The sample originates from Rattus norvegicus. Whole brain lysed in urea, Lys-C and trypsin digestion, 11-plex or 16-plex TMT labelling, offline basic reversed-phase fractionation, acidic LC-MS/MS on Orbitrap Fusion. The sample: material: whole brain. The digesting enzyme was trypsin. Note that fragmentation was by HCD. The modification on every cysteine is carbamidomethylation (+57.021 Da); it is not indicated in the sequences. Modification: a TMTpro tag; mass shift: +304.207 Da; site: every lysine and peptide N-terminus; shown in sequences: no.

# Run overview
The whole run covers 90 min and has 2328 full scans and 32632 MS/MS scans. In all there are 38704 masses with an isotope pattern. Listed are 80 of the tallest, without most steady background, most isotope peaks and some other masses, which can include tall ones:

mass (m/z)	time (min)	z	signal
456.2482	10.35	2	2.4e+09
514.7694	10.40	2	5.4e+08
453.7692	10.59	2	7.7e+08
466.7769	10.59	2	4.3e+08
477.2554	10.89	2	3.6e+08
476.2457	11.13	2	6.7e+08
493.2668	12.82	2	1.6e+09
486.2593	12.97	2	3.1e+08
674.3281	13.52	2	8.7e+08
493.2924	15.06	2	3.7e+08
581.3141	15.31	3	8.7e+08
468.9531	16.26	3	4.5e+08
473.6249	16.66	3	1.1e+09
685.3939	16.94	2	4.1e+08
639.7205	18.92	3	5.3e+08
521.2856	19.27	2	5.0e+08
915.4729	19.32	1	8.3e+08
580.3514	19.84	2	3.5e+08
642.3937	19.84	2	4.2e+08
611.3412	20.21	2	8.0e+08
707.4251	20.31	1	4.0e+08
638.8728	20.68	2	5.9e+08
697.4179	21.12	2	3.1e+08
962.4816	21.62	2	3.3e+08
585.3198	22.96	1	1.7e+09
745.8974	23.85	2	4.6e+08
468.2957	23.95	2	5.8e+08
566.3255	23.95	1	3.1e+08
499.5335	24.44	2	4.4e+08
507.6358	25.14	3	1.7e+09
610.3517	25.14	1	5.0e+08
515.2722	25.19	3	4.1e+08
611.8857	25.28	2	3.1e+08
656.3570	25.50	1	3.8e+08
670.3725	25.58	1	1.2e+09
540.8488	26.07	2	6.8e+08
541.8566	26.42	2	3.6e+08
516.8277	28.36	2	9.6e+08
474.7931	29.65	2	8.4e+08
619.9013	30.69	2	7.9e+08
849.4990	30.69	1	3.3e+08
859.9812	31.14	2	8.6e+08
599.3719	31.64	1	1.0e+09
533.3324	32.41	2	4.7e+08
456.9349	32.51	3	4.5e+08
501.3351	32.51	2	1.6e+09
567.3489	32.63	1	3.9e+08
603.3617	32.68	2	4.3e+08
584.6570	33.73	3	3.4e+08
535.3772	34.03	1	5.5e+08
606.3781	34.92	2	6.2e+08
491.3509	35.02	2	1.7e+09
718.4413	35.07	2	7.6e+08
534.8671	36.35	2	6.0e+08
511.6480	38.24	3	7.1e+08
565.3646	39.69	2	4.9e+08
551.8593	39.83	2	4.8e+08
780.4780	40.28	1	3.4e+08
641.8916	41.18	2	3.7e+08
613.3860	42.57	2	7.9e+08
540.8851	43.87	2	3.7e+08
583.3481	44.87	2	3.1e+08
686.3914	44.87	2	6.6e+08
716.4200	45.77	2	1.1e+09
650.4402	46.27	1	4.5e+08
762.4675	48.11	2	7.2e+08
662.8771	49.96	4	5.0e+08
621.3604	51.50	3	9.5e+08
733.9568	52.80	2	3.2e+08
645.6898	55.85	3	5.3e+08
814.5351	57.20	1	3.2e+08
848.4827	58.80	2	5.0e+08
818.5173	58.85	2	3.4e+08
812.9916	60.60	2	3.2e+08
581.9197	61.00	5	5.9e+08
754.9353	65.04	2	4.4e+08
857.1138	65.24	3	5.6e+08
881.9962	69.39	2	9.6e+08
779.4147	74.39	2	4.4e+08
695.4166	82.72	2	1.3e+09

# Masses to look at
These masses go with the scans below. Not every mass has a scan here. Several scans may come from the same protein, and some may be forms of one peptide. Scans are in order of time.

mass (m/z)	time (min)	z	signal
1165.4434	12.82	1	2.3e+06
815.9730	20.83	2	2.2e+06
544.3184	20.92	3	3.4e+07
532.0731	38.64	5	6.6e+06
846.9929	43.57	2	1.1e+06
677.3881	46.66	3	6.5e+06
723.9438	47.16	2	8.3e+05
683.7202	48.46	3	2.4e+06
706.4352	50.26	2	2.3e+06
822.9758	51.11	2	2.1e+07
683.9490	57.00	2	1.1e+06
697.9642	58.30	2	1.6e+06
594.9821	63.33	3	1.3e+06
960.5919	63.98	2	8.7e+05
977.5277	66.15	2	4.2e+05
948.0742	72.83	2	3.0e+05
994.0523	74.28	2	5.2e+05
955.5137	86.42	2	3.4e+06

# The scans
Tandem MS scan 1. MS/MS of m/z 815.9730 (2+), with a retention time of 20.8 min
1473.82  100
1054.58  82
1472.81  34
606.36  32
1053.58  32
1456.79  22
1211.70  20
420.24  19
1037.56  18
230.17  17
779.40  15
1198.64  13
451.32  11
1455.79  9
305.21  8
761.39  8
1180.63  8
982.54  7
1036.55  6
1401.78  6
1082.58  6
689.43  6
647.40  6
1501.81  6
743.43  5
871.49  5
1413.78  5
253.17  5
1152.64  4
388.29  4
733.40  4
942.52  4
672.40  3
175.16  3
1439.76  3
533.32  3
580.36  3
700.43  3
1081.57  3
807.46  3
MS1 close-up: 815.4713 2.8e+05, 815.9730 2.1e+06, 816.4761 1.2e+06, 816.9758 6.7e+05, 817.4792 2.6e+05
Call: DIRAQYEK
Probability: 0.99
From: Neurofilament light polypeptide (Nefl, P19527)
Fragment annotation:
1473.82  100 <?>
1054.58  82 <?>
1472.81  34 <?>
606.36  32 <y_7²⁺>
1053.58  32 <?>
1456.79  22 <?>
1211.70  20 <y_7>
420.24  19 <b_1>
1037.56  18 <?>
230.17  17 <?>
779.40  15 <?>
1198.64  13 <?>
451.32  11 <y_1>
1455.79  9 <?>
305.21  8 <cleaved tag>
761.39  8 <?>
1180.63  8 <b_7>
982.54  7 <?>
1036.55  6 <?>
1401.78  6 <?>
1082.58  6 <?>
689.43  6 <b_3>
647.40  6 <?>
1501.81  6 <?>
743.43  5 <y_3>
871.49  5 <?>
1413.78  5 <?>
253.17  5 <?>
1152.64  4 <a_7>
388.29  4 <?>
733.40  4 <?>
942.52  4 <y_5>
672.40  3 <b_3-NH3>
175.16  3 <?>
1439.76  3 <?>
533.32  3 <b_2>
580.36  3 <y_2>
700.43  3 <?>
1081.57  3 <?>
807.46  3 <precursor-NH3²⁺>

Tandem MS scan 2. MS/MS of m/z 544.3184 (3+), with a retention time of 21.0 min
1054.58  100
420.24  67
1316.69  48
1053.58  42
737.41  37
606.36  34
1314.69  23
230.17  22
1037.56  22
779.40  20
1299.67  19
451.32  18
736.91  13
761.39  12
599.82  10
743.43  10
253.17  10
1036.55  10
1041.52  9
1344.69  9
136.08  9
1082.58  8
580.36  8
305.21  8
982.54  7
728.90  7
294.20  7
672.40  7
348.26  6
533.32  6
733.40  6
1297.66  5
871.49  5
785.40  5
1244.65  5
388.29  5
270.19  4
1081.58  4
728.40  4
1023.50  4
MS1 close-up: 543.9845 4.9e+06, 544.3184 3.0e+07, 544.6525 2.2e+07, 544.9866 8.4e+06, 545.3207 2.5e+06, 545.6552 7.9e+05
The same neutral mass as scan 1, at another charge and at about the same time. Recurring here: scan 1's b_1, b_2, y_1, y_2, y_3 and y_7²⁺.
Call: DIRAQYEK
Probability: 0.99
From: Neurofilament light polypeptide (Nefl, P19527)
Fragment annotation:
1054.58  100 <?>
420.24  67 <b_1>
1316.69  48 <?>
1053.58  42 <?>
737.41  37 <?>
606.36  34 <y_7²⁺>
1314.69  23 <?>
230.17  22 <?>
1037.56  22 <?>
779.40  20 <?>
1299.67  19 <?>
451.32  18 <y_1>
736.91  13 <?>
761.39  12 <?>
599.82  10 <?>
743.43  10 <y_3>
253.17  10 <?>
1036.55  10 <?>
1041.52  9 <?>
1344.69  9 <?>
136.08  9 <Imm-Y>
1082.58  8 <?>
580.36  8 <y_2>
305.21  8 <cleaved tag>
982.54  7 <?>
728.90  7 <?>
294.20  7 <?>
672.40  7 <b_3-NH3>
348.26  6 <?>
533.32  6 <b_2>
733.40  6 <?>
1297.66  5 <?>
871.49  5 <y_4>
785.40  5 <?>
1244.65  5 <?>
388.29  5 <?>
270.19  4 <?>
1081.58  4 <?>
728.40  4 <?>
1023.50  4 <?>

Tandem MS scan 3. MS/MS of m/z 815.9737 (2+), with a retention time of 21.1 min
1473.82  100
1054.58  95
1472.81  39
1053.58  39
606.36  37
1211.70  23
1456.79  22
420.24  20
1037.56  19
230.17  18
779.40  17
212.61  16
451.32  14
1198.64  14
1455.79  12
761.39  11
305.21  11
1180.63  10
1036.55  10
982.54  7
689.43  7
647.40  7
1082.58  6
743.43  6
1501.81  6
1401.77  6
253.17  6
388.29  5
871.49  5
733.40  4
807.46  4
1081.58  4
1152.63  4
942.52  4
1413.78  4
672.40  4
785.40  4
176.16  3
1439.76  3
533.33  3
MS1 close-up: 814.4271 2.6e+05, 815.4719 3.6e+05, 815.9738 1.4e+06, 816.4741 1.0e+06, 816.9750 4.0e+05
Same neutral mass as scan 2, in a different charge state and at about the same time. Recurring here: that scan's b_1, b_2, y_1, y_3, y_4 and y_7²⁺.
Call: DIRAQYEK
Probability: 0.99
From: Neurofilament light polypeptide (Nefl, P19527)
Fragment annotation:
1473.82  100 <?>
1054.58  95 <?>
1472.81  39 <?>
1053.58  39 <?>
606.36  37 <y_7²⁺>
1211.70  23 <y_7>
1456.79  22 <?>
420.24  20 <b_1>
1037.56  19 <?>
230.17  18 <?>
779.40  17 <?>
212.61  16 <?>
451.32  14 <y_1>
1198.64  14 <?>
1455.79  12 <?>
761.39  11 <?>
305.21  11 <cleaved tag>
1180.63  10 <b_7>
1036.55  10 <?>
982.54  7 <?>
689.43  7 <b_3>
647.40  7 <?>
1082.58  6 <?>
743.43  6 <y_3>
1501.81  6 <?>
1401.77  6 <?>
253.17  6 <?>
388.29  5 <?>
871.49  5 <y_4>
733.40  4 <?>
807.46  4 <precursor-NH3²⁺>
1081.58  4 <?>
1152.63  4 <a_7>
942.52  4 <y_5>
1413.78  4 <?>
672.40  4 <b_3-NH3>
785.40  4 <?>
176.16  3 <?>
1439.76  3 <?>
533.33  3 <b_2>

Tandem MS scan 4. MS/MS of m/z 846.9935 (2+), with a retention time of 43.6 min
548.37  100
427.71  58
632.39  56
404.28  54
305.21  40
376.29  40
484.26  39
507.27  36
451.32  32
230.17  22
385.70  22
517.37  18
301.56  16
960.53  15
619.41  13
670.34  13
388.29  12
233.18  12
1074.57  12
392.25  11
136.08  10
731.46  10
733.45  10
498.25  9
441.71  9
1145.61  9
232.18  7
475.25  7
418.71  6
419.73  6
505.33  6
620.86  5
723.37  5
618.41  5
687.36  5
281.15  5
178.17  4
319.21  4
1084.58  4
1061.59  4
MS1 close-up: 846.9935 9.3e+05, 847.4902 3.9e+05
Call: VLDVNDNAPK
Probability: 0.99
From: Cadherin 11 (Cdh11, F1MAH6)
Fragment annotation:
548.37  100 <y_2>
427.71  58 <?>
632.39  56 <b_3>
404.28  54 <b_1>
305.21  40 <cleaved tag>
376.29  40 <a_1>
484.26  39 <?>
507.27  36 <?>
451.32  32 <y_1>
230.17  22 <?>
385.70  22 <?>
517.37  18 <b_2>
301.56  16 <?>
960.53  15 <b_6>
619.41  13 <y_3>
670.34  13 <?>
388.29  12 <?>
233.18  12 <?>
1074.57  12 <b_7>
392.25  11 <?>
136.08  10 <?>
731.46  10 <b_4>
733.45  10 <y_4>
498.25  9 <?>
441.71  9 <?>
1145.61  9 <b_8>
232.18  7 <?>
475.25  7 <?>
418.71  6 <?>
419.73  6 <?>
505.33  6 <?>
620.86  5 <?>
723.37  5 <?>
618.41  5 <?>
687.36  5 <?>
281.15  5 <?>
178.17  4 <?>
319.21  4 <?>
1084.58  4 <?>
1061.59  4 <y_7>

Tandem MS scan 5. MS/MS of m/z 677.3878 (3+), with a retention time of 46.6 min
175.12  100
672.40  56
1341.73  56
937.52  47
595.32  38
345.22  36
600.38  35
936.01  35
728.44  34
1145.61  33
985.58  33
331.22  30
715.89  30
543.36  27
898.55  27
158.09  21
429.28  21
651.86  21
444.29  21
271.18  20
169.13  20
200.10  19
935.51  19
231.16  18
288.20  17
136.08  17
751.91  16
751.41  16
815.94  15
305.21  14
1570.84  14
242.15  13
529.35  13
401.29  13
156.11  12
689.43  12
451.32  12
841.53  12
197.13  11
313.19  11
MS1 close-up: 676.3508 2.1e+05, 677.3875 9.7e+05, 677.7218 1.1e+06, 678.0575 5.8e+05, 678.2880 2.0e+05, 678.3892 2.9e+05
Call: RVEPVCSGLQAQILR
Probability: 0.99
From: MICOS complex subunit Mic25 (Chchd6, D4A7N1)
Fragment annotation:
175.12  100 <y_1>
672.40  56 <b_3-NH3>
1341.73  56 <y_12>
937.52  47 <?>
595.32  38 <b_8²⁺>
345.22  36 <b_3²⁺>
600.38  35 <y_5>
936.01  35 <?>
728.44  34 <y_6>
1145.61  33 <y_10>
985.58  33 <y_9>
331.22  30 <?>
715.89  30 <b_10²⁺>
543.36  27 <b_2-NH3>
898.55  27 <y_8>
158.09  21 <y_1-NH3>
429.28  21 <?>
651.86  21 <b_9²⁺>
444.29  21 <?>
271.18  20 <y_2-NH3>
169.13  20 <internal-PV-CO>
200.10  19 <internal-QA>
935.51  19 <?>
231.16  18 <b_1²⁺>
288.20  17 <y_2>
136.08  17 <?>
751.91  16 <b_11²⁺ iso1>
751.41  16 <b_11²⁺>
815.94  15 <?>
305.21  14 <cleaved tag>
1570.84  14 <?>
242.15  13 <internal-LQ>
529.35  13 <y_4>
401.29  13 <y_3>
156.11  12 <?>
689.43  12 <b_3>
451.32  12 <?>
841.53  12 <y_7>
197.13  11 <internal-PV>
313.19  11 <internal-LQA>

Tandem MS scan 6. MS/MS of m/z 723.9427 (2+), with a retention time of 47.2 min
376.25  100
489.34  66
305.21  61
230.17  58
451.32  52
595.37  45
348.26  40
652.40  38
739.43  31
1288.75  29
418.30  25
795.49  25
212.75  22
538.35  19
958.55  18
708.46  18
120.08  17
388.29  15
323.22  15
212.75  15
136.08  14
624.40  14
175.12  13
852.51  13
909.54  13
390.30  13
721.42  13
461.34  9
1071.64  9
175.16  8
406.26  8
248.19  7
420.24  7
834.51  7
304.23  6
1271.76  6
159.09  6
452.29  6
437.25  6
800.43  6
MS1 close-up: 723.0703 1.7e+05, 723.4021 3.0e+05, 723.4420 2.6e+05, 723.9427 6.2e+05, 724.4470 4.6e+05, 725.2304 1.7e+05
Call: ALYSLGSK
Probability: 0.99
From: ADP-ribosylhydrolase ARH1 (Adprh, Q02589)
Fragment annotation:
376.25  100 <b_1>
489.34  66 <b_2>
305.21  61 <cleaved tag>
230.17  58 <?>
451.32  52 <y_1>
595.37  45 <y_3>
348.26  40 <a_1>
652.40  38 <b_3>
739.43  31 <b_4>
1288.75  29 <?>
418.30  25 <?>
795.49  25 <y_5>
212.75  22 <?>
538.35  19 <y_2>
958.55  18 <y_6>
708.46  18 <y_4>
120.08  17 <?>
388.29  15 <?>
323.22  15 <?>
212.75  15 <?>
136.08  14 <Imm-Y>
624.40  14 <a_3>
175.12  13 <?>
852.51  13 <b_5>
909.54  13 <b_6>
390.30  13 <?>
721.42  13 <b_4-H2O>
461.34  9 <a_2>
1071.64  9 <y_7>
175.16  8 <?>
406.26  8 <?>
248.19  7 <?>
420.24  7 <?>
834.51  7 <b_5-H2O>
304.23  6 <?>
1271.76  6 <?>
159.09  6 <?>
452.29  6 <?>
437.25  6 <?>
800.43  6 <?>

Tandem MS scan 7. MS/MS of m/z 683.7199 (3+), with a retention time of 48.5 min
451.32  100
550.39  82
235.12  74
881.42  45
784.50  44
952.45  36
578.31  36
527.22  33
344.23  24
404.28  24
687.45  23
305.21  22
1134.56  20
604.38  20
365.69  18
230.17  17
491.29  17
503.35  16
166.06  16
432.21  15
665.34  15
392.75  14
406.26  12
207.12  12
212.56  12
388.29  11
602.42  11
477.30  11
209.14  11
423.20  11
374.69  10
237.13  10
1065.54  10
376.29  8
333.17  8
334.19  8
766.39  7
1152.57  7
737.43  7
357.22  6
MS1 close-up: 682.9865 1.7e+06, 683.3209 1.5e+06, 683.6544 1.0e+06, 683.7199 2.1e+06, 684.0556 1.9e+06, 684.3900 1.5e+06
Call: TGDSTDALSLPHVK
Probability: 0.99
From: Potassium voltage-gated channel subfamily Q member 5 (Kcnq5, F1LY25)
Fragment annotation:
451.32  100 <y_1>
550.39  82 <y_2>
235.12  74 <internal-PH>
881.42  45 <b_6>
784.50  44 <y_4>
952.45  36 <b_7>
578.31  36 <b_3>
527.22  33 <?>
344.23  24 <y_3²⁺>
404.28  24 <?>
687.45  23 <y_3>
305.21  22 <cleaved tag>
1134.56  20 <b_9-H2O>
604.38  20 <?>
365.69  18 <?>
230.17  17 <?>
491.29  17 <?>
503.35  16 <?>
166.06  16 <?>
432.21  15 <?>
665.34  15 <b_4>
392.75  14 <y_4²⁺>
406.26  12 <b_1>
207.12  12 <internal-PH-CO>
212.56  12 <?>
388.29  11 <?>
602.42  11 <?>
477.30  11 <?>
209.14  11 <internal-HV-CO>
423.20  11 <?>
374.69  10 <?>
237.13  10 <internal-HV>
1065.54  10 <b_8>
376.29  8 <?>
333.17  8 <?>
334.19  8 <internal-PHV>
766.39  7 <b_5>
1152.57  7 <b_9>
737.43  7 <?>
357.22  6 <?>

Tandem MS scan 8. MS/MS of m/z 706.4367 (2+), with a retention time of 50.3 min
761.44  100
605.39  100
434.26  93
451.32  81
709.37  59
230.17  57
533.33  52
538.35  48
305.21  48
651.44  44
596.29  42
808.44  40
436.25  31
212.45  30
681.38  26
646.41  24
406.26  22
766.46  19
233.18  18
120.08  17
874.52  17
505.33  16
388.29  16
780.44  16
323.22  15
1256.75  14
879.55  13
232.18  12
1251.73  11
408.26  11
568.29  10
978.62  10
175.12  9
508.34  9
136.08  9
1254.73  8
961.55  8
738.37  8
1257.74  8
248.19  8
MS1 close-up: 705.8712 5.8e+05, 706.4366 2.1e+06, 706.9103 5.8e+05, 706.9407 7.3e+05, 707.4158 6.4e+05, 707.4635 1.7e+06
Call: EVLDISK
Probability: 0.99
From: Signal transducer and activator of transcription (Stat2, Q5XI26)
Fragment annotation:
761.44  100 <b_4>
605.39  100 <?>
434.26  93 <b_1>
451.32  81 <y_1>
709.37  59 <?>
230.17  57 <?>
533.33  52 <b_2>
538.35  48 <y_2>
305.21  48 <cleaved tag>
651.44  44 <y_3>
596.29  42 <?>
808.44  40 <?>
436.25  31 <?>
212.45  30 <?>
681.38  26 <?>
646.41  24 <b_3>
406.26  22 <a_1>
766.46  19 <y_4>
233.18  18 <?>
120.08  17 <?>
874.52  17 <b_5>
505.33  16 <a_2>
388.29  16 <?>
780.44  16 <?>
323.22  15 <?>
1256.75  14 <?>
879.55  13 <y_5>
232.18  12 <?>
1251.73  11 <?>
408.26  11 <?>
568.29  10 <?>
978.62  10 <y_6>
175.12  9 <?>
508.34  9 <?>
136.08  9 <?>
1254.73  8 <?>
961.55  8 <b_6>
738.37  8 <?>
1257.74  8 <?>
248.19  8 <?>

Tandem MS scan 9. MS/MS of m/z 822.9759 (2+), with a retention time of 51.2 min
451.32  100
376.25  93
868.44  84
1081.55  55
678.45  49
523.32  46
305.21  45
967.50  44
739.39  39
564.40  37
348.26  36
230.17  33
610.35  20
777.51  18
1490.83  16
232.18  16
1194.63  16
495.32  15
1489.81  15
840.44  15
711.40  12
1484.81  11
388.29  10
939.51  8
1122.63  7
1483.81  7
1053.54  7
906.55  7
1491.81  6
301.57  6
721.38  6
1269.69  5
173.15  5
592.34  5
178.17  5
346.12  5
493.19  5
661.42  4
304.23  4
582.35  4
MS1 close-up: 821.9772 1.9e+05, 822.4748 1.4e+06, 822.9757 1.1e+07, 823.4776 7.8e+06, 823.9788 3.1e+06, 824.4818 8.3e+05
Call: YRDEVNLK
Probability: 0.55
Competing matches: anything else (confidence 0.45)
From: Dishevelled associated activator of morphogenesis 2 (Daam2, A0A0G2K988), if the peptide is right
Fragment annotation:
451.32  100 <y_1>
376.25  93 <?>
868.44  84 <b_4>
1081.55  55 <b_6>
678.45  49 <y_3>
523.32  46 <?>
305.21  45 <?>
967.50  44 <b_5>
739.39  39 <b_3>
564.40  37 <y_2>
348.26  36 <?>
230.17  33 <?>
610.35  20 <?>
777.51  18 <y_4>
1490.83  16 <?>
232.18  16 <?>
1194.63  16 <b_7>
495.32  15 <?>
1489.81  15 <?>
840.44  15 <a_4>
711.40  12 <a_3>
1484.81  11 <?>
388.29  10 <?>
939.51  8 <a_5>
1122.63  7 <?>
1483.81  7 <?>
1053.54  7 <?>
906.55  7 <y_5>
1491.81  6 <?>
301.57  6 <?>
721.38  6 <b_3-H2O>
1269.69  5 <?>
173.15  5 <?>
592.34  5 <?>
178.17  5 <?>
346.12  5 <?>
493.19  5 <?>
661.42  4 <y_3-NH3>
304.23  4 <?>
582.35  4 <?>

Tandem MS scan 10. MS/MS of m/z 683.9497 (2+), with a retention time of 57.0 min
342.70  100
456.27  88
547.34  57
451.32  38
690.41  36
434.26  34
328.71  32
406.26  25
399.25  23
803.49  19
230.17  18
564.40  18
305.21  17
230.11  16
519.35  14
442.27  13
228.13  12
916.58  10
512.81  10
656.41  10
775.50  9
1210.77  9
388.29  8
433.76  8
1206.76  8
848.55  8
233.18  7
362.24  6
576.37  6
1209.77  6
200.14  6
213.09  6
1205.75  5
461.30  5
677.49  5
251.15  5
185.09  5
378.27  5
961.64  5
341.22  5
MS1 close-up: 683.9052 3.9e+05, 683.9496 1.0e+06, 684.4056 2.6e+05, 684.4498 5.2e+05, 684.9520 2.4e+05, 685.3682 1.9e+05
Call: TLGNILK
Probability: 0.80
Competing matches: TLGNIIK (confidence 0.20)
From: Voltage-gated potassium channel subunit beta-3 (Kcnab3, Q63494)
Fragment annotation for the first candidate:
342.70  100 <?>
456.27  88 <?>
547.34  57 <?>
451.32  38 <y_1>
690.41  36 <b_4>
434.26  34 <?>
328.71  32 <?>
406.26  25 <b_1>
399.25  23 <?>
803.49  19 <b_5>
230.17  18 <?>
564.40  18 <y_2>
305.21  17 <cleaved tag>
230.11  16 <?>
519.35  14 <b_2>
442.27  13 <?>
228.13  12 <?>
916.58  10 <b_6>
512.81  10 <?>
656.41  10 <?>
775.50  9 <a_5>
1210.77  9 <?>
388.29  8 <?>
433.76  8 <?>
1206.76  8 <?>
848.55  8 <y_5>
233.18  7 <?>
362.24  6 <?>
576.37  6 <b_3>
1209.77  6 <?>
200.14  6 <?>
213.09  6 <?>
1205.75  5 <?>
461.30  5 <?>
677.49  5 <y_3>
251.15  5 <?>
185.09  5 <?>
378.27  5 <a_1>
961.64  5 <y_6>
341.22  5 <internal-NIL>

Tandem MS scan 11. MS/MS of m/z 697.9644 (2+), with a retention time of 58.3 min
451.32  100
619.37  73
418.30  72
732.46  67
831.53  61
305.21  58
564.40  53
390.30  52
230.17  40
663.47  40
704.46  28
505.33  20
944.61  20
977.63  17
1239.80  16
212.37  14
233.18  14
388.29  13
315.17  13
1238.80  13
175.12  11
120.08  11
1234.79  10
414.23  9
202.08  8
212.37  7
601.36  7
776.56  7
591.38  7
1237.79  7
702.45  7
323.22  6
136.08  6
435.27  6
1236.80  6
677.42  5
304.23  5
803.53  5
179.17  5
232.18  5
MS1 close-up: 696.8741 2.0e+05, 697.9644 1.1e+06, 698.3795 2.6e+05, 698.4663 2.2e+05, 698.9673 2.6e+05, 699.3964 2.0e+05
Call: ISNIVIK
Probability: 0.98
From: GPI-anchor transamidase component PIGS (Pigs, Q5XI31)
Fragment annotation:
451.32  100 <y_1>
619.37  73 <b_3>
418.30  72 <b_1>
732.46  67 <b_4>
831.53  61 <b_5>
305.21  58 <cleaved tag>
564.40  53 <y_2>
390.30  52 <a_1>
230.17  40 <?>
663.47  40 <y_3>
704.46  28 <a_4>
505.33  20 <b_2>
944.61  20 <b_6>
977.63  17 <y_6>
1239.80  16 <?>
212.37  14 <?>
233.18  14 <?>
388.29  13 <?>
315.17  13 <internal-SNI>
1238.80  13 <?>
175.12  11 <?>
120.08  11 <?>
1234.79  10 <?>
414.23  9 <internal-SNIV>
202.08  8 <internal-SN>
212.37  7 <?>
601.36  7 <b_3-H2O>
776.56  7 <y_4>
591.38  7 <a_3>
1237.79  7 <?>
702.45  7 <?>
323.22  6 <?>
136.08  6 <?>
435.27  6 <?>
1236.80  6 <?>
677.42  5 <?>
304.23  5 <?>
803.53  5 <a_5>
179.17  5 <?>
232.18  5 <?>

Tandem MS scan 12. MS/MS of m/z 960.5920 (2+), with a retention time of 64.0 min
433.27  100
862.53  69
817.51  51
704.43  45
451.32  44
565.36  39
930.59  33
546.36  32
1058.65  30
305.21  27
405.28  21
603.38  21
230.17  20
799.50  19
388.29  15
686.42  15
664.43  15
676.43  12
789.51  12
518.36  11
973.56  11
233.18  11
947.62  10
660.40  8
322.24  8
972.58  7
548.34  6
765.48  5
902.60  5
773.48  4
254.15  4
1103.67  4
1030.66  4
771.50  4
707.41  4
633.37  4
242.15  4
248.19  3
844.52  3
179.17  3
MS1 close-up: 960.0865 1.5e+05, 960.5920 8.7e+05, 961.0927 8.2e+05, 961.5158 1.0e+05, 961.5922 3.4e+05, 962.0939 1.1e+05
Call: QLGTLLQPTVNK
Probability: 0.99
From: Potassium/sodium hyperpolarization-activated cyclic nucleotide-gated channel 3 (Hcn3, Q9JKA8)
Fragment annotation:
433.27  100 <b_1>
862.53  69 <y_5>
817.51  51 <b_5>
704.43  45 <b_4>
451.32  44 <y_1>
565.36  39 <y_2>
930.59  33 <b_6>
546.36  32 <b_2>
1058.65  30 <b_7>
305.21  27 <cleaved tag>
405.28  21 <a_1>
603.38  21 <b_3>
230.17  20 <?>
799.50  19 <b_5-H2O>
388.29  15 <?>
686.42  15 <b_4-H2O>
664.43  15 <y_3>
676.43  12 <a_4>
789.51  12 <a_5>
518.36  11 <a_2>
973.56  11 <y_6-NH3>
233.18  11 <?>
947.62  10 <?>
660.40  8 <?>
322.24  8 <?>
972.58  7 <y_6-H2O>
548.34  6 <y_2-NH3>
765.48  5 <y_4>
902.60  5 <a_6>
773.48  4 <?>
254.15  4 <?>
1103.67  4 <y_7>
1030.66  4 <a_7>
771.50  4 <?>
707.41  4 <?>
633.37  4 <?>
242.15  4 <internal-LQ>
248.19  3 <?>
844.52  3 <y_5-H2O>
179.17  3 <?>

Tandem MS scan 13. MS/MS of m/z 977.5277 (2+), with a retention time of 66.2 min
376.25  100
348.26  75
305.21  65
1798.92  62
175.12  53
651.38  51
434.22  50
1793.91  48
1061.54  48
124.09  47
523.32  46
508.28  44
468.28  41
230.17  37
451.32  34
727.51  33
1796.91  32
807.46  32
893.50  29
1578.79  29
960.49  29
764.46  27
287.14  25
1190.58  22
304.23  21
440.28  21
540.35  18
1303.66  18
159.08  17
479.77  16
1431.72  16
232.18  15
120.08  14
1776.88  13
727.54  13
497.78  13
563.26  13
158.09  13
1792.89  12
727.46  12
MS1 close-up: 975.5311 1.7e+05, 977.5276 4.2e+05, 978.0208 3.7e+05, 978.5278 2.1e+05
Call: AFQLETGQLVECVR
Probability: 0.90
From: EMAP like 6 (Eml6, A0ABK0LRF1)
Fragment annotation:
376.25  100 <b_1>
348.26  75 <a_1>
305.21  65 <cleaved tag>
1798.92  62 <?>
175.12  53 <y_1>
651.38  51 <b_3>
434.22  50 <y_3>
1793.91  48 <?>
1061.54  48 <y_9>
124.09  47 <?>
523.32  46 <b_2>
508.28  44 <?>
468.28  41 <?>
230.17  37 <?>
451.32  34 <?>
727.51  33 <?>
1796.91  32 <?>
807.46  32 <?>
893.50  29 <b_5>
1578.79  29 <y_13>
960.49  29 <y_8>
764.46  27 <b_4>
287.14  25 <internal-TGQ>
1190.58  22 <y_10>
304.23  21 <?>
440.28  21 <?>
540.35  18 <?>
1303.66  18 <y_11>
159.08  17 <internal-TG>
479.77  16 <?>
1431.72  16 <y_12>
232.18  15 <?>
120.08  14 <Imm-F>
1776.88  13 <?>
727.54  13 <?>
497.78  13 <?>
563.26  13 <y_4>
158.09  13 <y_1-NH3>
1792.89  12 <?>
727.46  12 <?>

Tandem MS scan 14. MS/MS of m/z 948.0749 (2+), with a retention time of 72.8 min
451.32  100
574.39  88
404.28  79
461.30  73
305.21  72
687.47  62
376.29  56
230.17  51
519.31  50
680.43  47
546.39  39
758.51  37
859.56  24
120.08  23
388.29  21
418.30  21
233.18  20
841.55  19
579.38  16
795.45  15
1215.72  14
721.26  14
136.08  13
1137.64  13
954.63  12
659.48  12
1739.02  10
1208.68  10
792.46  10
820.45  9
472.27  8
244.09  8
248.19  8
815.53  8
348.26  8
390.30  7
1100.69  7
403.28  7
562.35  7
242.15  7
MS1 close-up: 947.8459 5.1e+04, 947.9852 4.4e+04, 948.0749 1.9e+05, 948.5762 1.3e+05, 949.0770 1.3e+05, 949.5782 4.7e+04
Call: VGLLATLQDTQK
Probability: 0.99
From: Bicaudal D homolog 2 (Drosophila) (Bicd2, Q496Z1)
Fragment annotation:
451.32  100 <y_1>
574.39  88 <b_3>
404.28  79 <b_1>
461.30  73 <b_2>
305.21  72 <cleaved tag>
687.47  62 <b_4>
376.29  56 <a_1>
230.17  51 <?>
519.31  50 <?>
680.43  47 <y_3>
546.39  39 <a_3>
758.51  37 <b_5>
859.56  24 <b_6>
120.08  23 <?>
388.29  21 <?>
418.30  21 <?>
233.18  20 <?>
841.55  19 <b_6-H2O>
579.38  16 <y_2>
795.45  15 <y_4>
1215.72  14 <b_9>
721.26  14 <?>
136.08  13 <?>
1137.64  13 <y_7>
954.63  12 <b_7-H2O>
659.48  12 <a_4>
1739.02  10 <?>
1208.68  10 <y_8>
792.46  10 <?>
820.45  9 <?>
472.27  8 <?>
244.09  8 <internal-QD>
248.19  8 <?>
815.53  8 <?>
348.26  8 <?>
390.30  7 <?>
1100.69  7 <b_8>
403.28  7 <?>
562.35  7 <y_2-NH3>
242.15  7 <internal-LQ>

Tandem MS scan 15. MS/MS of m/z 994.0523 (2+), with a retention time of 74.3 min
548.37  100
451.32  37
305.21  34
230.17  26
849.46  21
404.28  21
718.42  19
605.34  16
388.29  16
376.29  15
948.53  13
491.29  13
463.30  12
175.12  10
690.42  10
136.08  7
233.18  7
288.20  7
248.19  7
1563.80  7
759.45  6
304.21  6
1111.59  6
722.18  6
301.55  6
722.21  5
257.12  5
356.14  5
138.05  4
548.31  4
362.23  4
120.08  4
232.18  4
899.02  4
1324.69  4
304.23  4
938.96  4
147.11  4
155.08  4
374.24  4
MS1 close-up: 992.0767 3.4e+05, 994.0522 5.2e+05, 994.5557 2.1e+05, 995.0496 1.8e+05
Call: WGGIMVYNVDPK
Probability: 0.99
From: GPI-anchor transamidase component PIGS (Pigs, Q5XI31)
Fragment annotation:
548.37  100 <y_2>
451.32  37 <y_1>
305.21  34 <cleaved tag>
230.17  26 <?>
849.46  21 <b_5>
404.28  21 <?>
718.42  19 <b_4>
605.34  16 <b_3>
388.29  16 <?>
376.29  15 <?>
948.53  13 <b_6>
491.29  13 <b_1>
463.30  12 <a_1>
175.12  10 <?>
690.42  10 <a_4>
136.08  7 <Imm-Y>
233.18  7 <?>
288.20  7 <?>
248.19  7 <?>
1563.80  7 <?>
759.45  6 <?>
304.21  6 <?>
1111.59  6 <b_7>
722.18  6 <?>
301.55  6 <?>
722.21  5 <?>
257.12  5 <?>
356.14  5 <?>
138.05  4 <?>
548.31  4 <b_2>
362.23  4 <?>
120.08  4 <?>
232.18  4 <?>
899.02  4 <?>
1324.69  4 <b_9>
304.23  4 <?>
938.96  4 <?>
147.11  4 <?>
155.08  4 <?>
374.24  4 <?>

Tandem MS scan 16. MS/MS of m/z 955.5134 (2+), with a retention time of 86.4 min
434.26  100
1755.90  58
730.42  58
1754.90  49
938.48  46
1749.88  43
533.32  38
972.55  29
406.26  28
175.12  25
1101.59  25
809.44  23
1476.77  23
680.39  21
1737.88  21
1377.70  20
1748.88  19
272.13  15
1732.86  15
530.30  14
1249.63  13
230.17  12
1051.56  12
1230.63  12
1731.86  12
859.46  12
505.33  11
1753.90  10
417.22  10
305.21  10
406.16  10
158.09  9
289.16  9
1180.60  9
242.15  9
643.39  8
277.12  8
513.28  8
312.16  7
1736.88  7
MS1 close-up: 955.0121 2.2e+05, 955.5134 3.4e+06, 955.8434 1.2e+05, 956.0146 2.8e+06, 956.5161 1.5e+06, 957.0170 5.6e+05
Call: EVFEEIESILQNR
Probability: 0.99
From: Secernin 3 (Scrn3, A0A0G2K189)
Fragment annotation:
434.26  100 <b_1>
1755.90  58 <?>
730.42  58 <y_6>
1754.90  49 <?>
938.48  46 <b_5>
1749.88  43 <?>
533.32  38 <b_2>
972.55  29 <y_8>
406.26  28 <a_1>
175.12  25 <y_1>
1101.59  25 <y_9>
809.44  23 <b_4>
1476.77  23 <y_12>
680.39  21 <b_3>
1737.88  21 <?>
1377.70  20 <y_11>
1748.88  19 <?>
272.13  15 <y_2-NH3>
1732.86  15 <?>
530.30  14 <y_4>
1249.63  13 <b_8-H2O>
230.17  12 <?>
1051.56  12 <b_6>
1230.63  12 <y_10>
1731.86  12 <?>
859.46  12 <y_7>
505.33  11 <a_2>
1753.90  10 <?>
417.22  10 <y_3>
305.21  10 <cleaved tag>
406.16  10 <internal-FEE>
158.09  9 <y_1-NH3>
289.16  9 <y_2>
1180.60  9 <b_7>
242.15  9 <internal-LQ>
643.39  8 <y_5>
277.12  8 <internal-FE>
513.28  8 <y_4-NH3>
312.16  7 <?>
1736.88  7 <?>

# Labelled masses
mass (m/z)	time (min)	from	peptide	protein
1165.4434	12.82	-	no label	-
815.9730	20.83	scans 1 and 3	DIRAQYEK	Nefl
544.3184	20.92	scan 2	DIRAQYEK	Nefl
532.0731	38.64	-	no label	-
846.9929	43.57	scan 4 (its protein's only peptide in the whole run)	VLDVNDNAPK	Cdh11 (rests on one peptide)
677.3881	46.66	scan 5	RVEPVCSGLQAQILR	Chchd6
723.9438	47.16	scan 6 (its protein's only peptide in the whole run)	ALYSLGSK	Adprh (rests on one peptide)
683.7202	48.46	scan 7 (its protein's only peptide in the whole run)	TGDSTDALSLPHVK	Kcnq5 (rests on one peptide)
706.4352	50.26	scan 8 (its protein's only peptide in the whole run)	EVLDISK	Stat2 (rests on one peptide)
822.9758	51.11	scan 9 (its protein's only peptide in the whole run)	YRDEVNLK (uncertain)	Daam2, if the peptide is right (rests on one peptide)
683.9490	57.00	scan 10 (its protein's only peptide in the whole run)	TLGNILK (I or L uncertain)	Kcnab3 (rests on one peptide)
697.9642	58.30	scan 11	ISNIVIK	Pigs
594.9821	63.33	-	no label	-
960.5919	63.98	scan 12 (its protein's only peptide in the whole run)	QLGTLLQPTVNK	Hcn3 (rests on one peptide)
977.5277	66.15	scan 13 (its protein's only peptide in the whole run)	AFQLETGQLVECVR	Eml6 (rests on one peptide)
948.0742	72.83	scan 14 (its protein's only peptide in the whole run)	VGLLATLQDTQK	Bicd2 (rests on one peptide)
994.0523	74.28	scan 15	WGGIMVYNVDPK	Pigs
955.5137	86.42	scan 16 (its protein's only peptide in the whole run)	EVFEEIESILQNR	Scrn3 (rests on one peptide)

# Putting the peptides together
- Scans 11 and 15: 2 peptides of GPI-anchor transamidase component PIGS (Pigs, Q5XI31). These scans cover residues 356-367 and 452-458 of its 555 residues.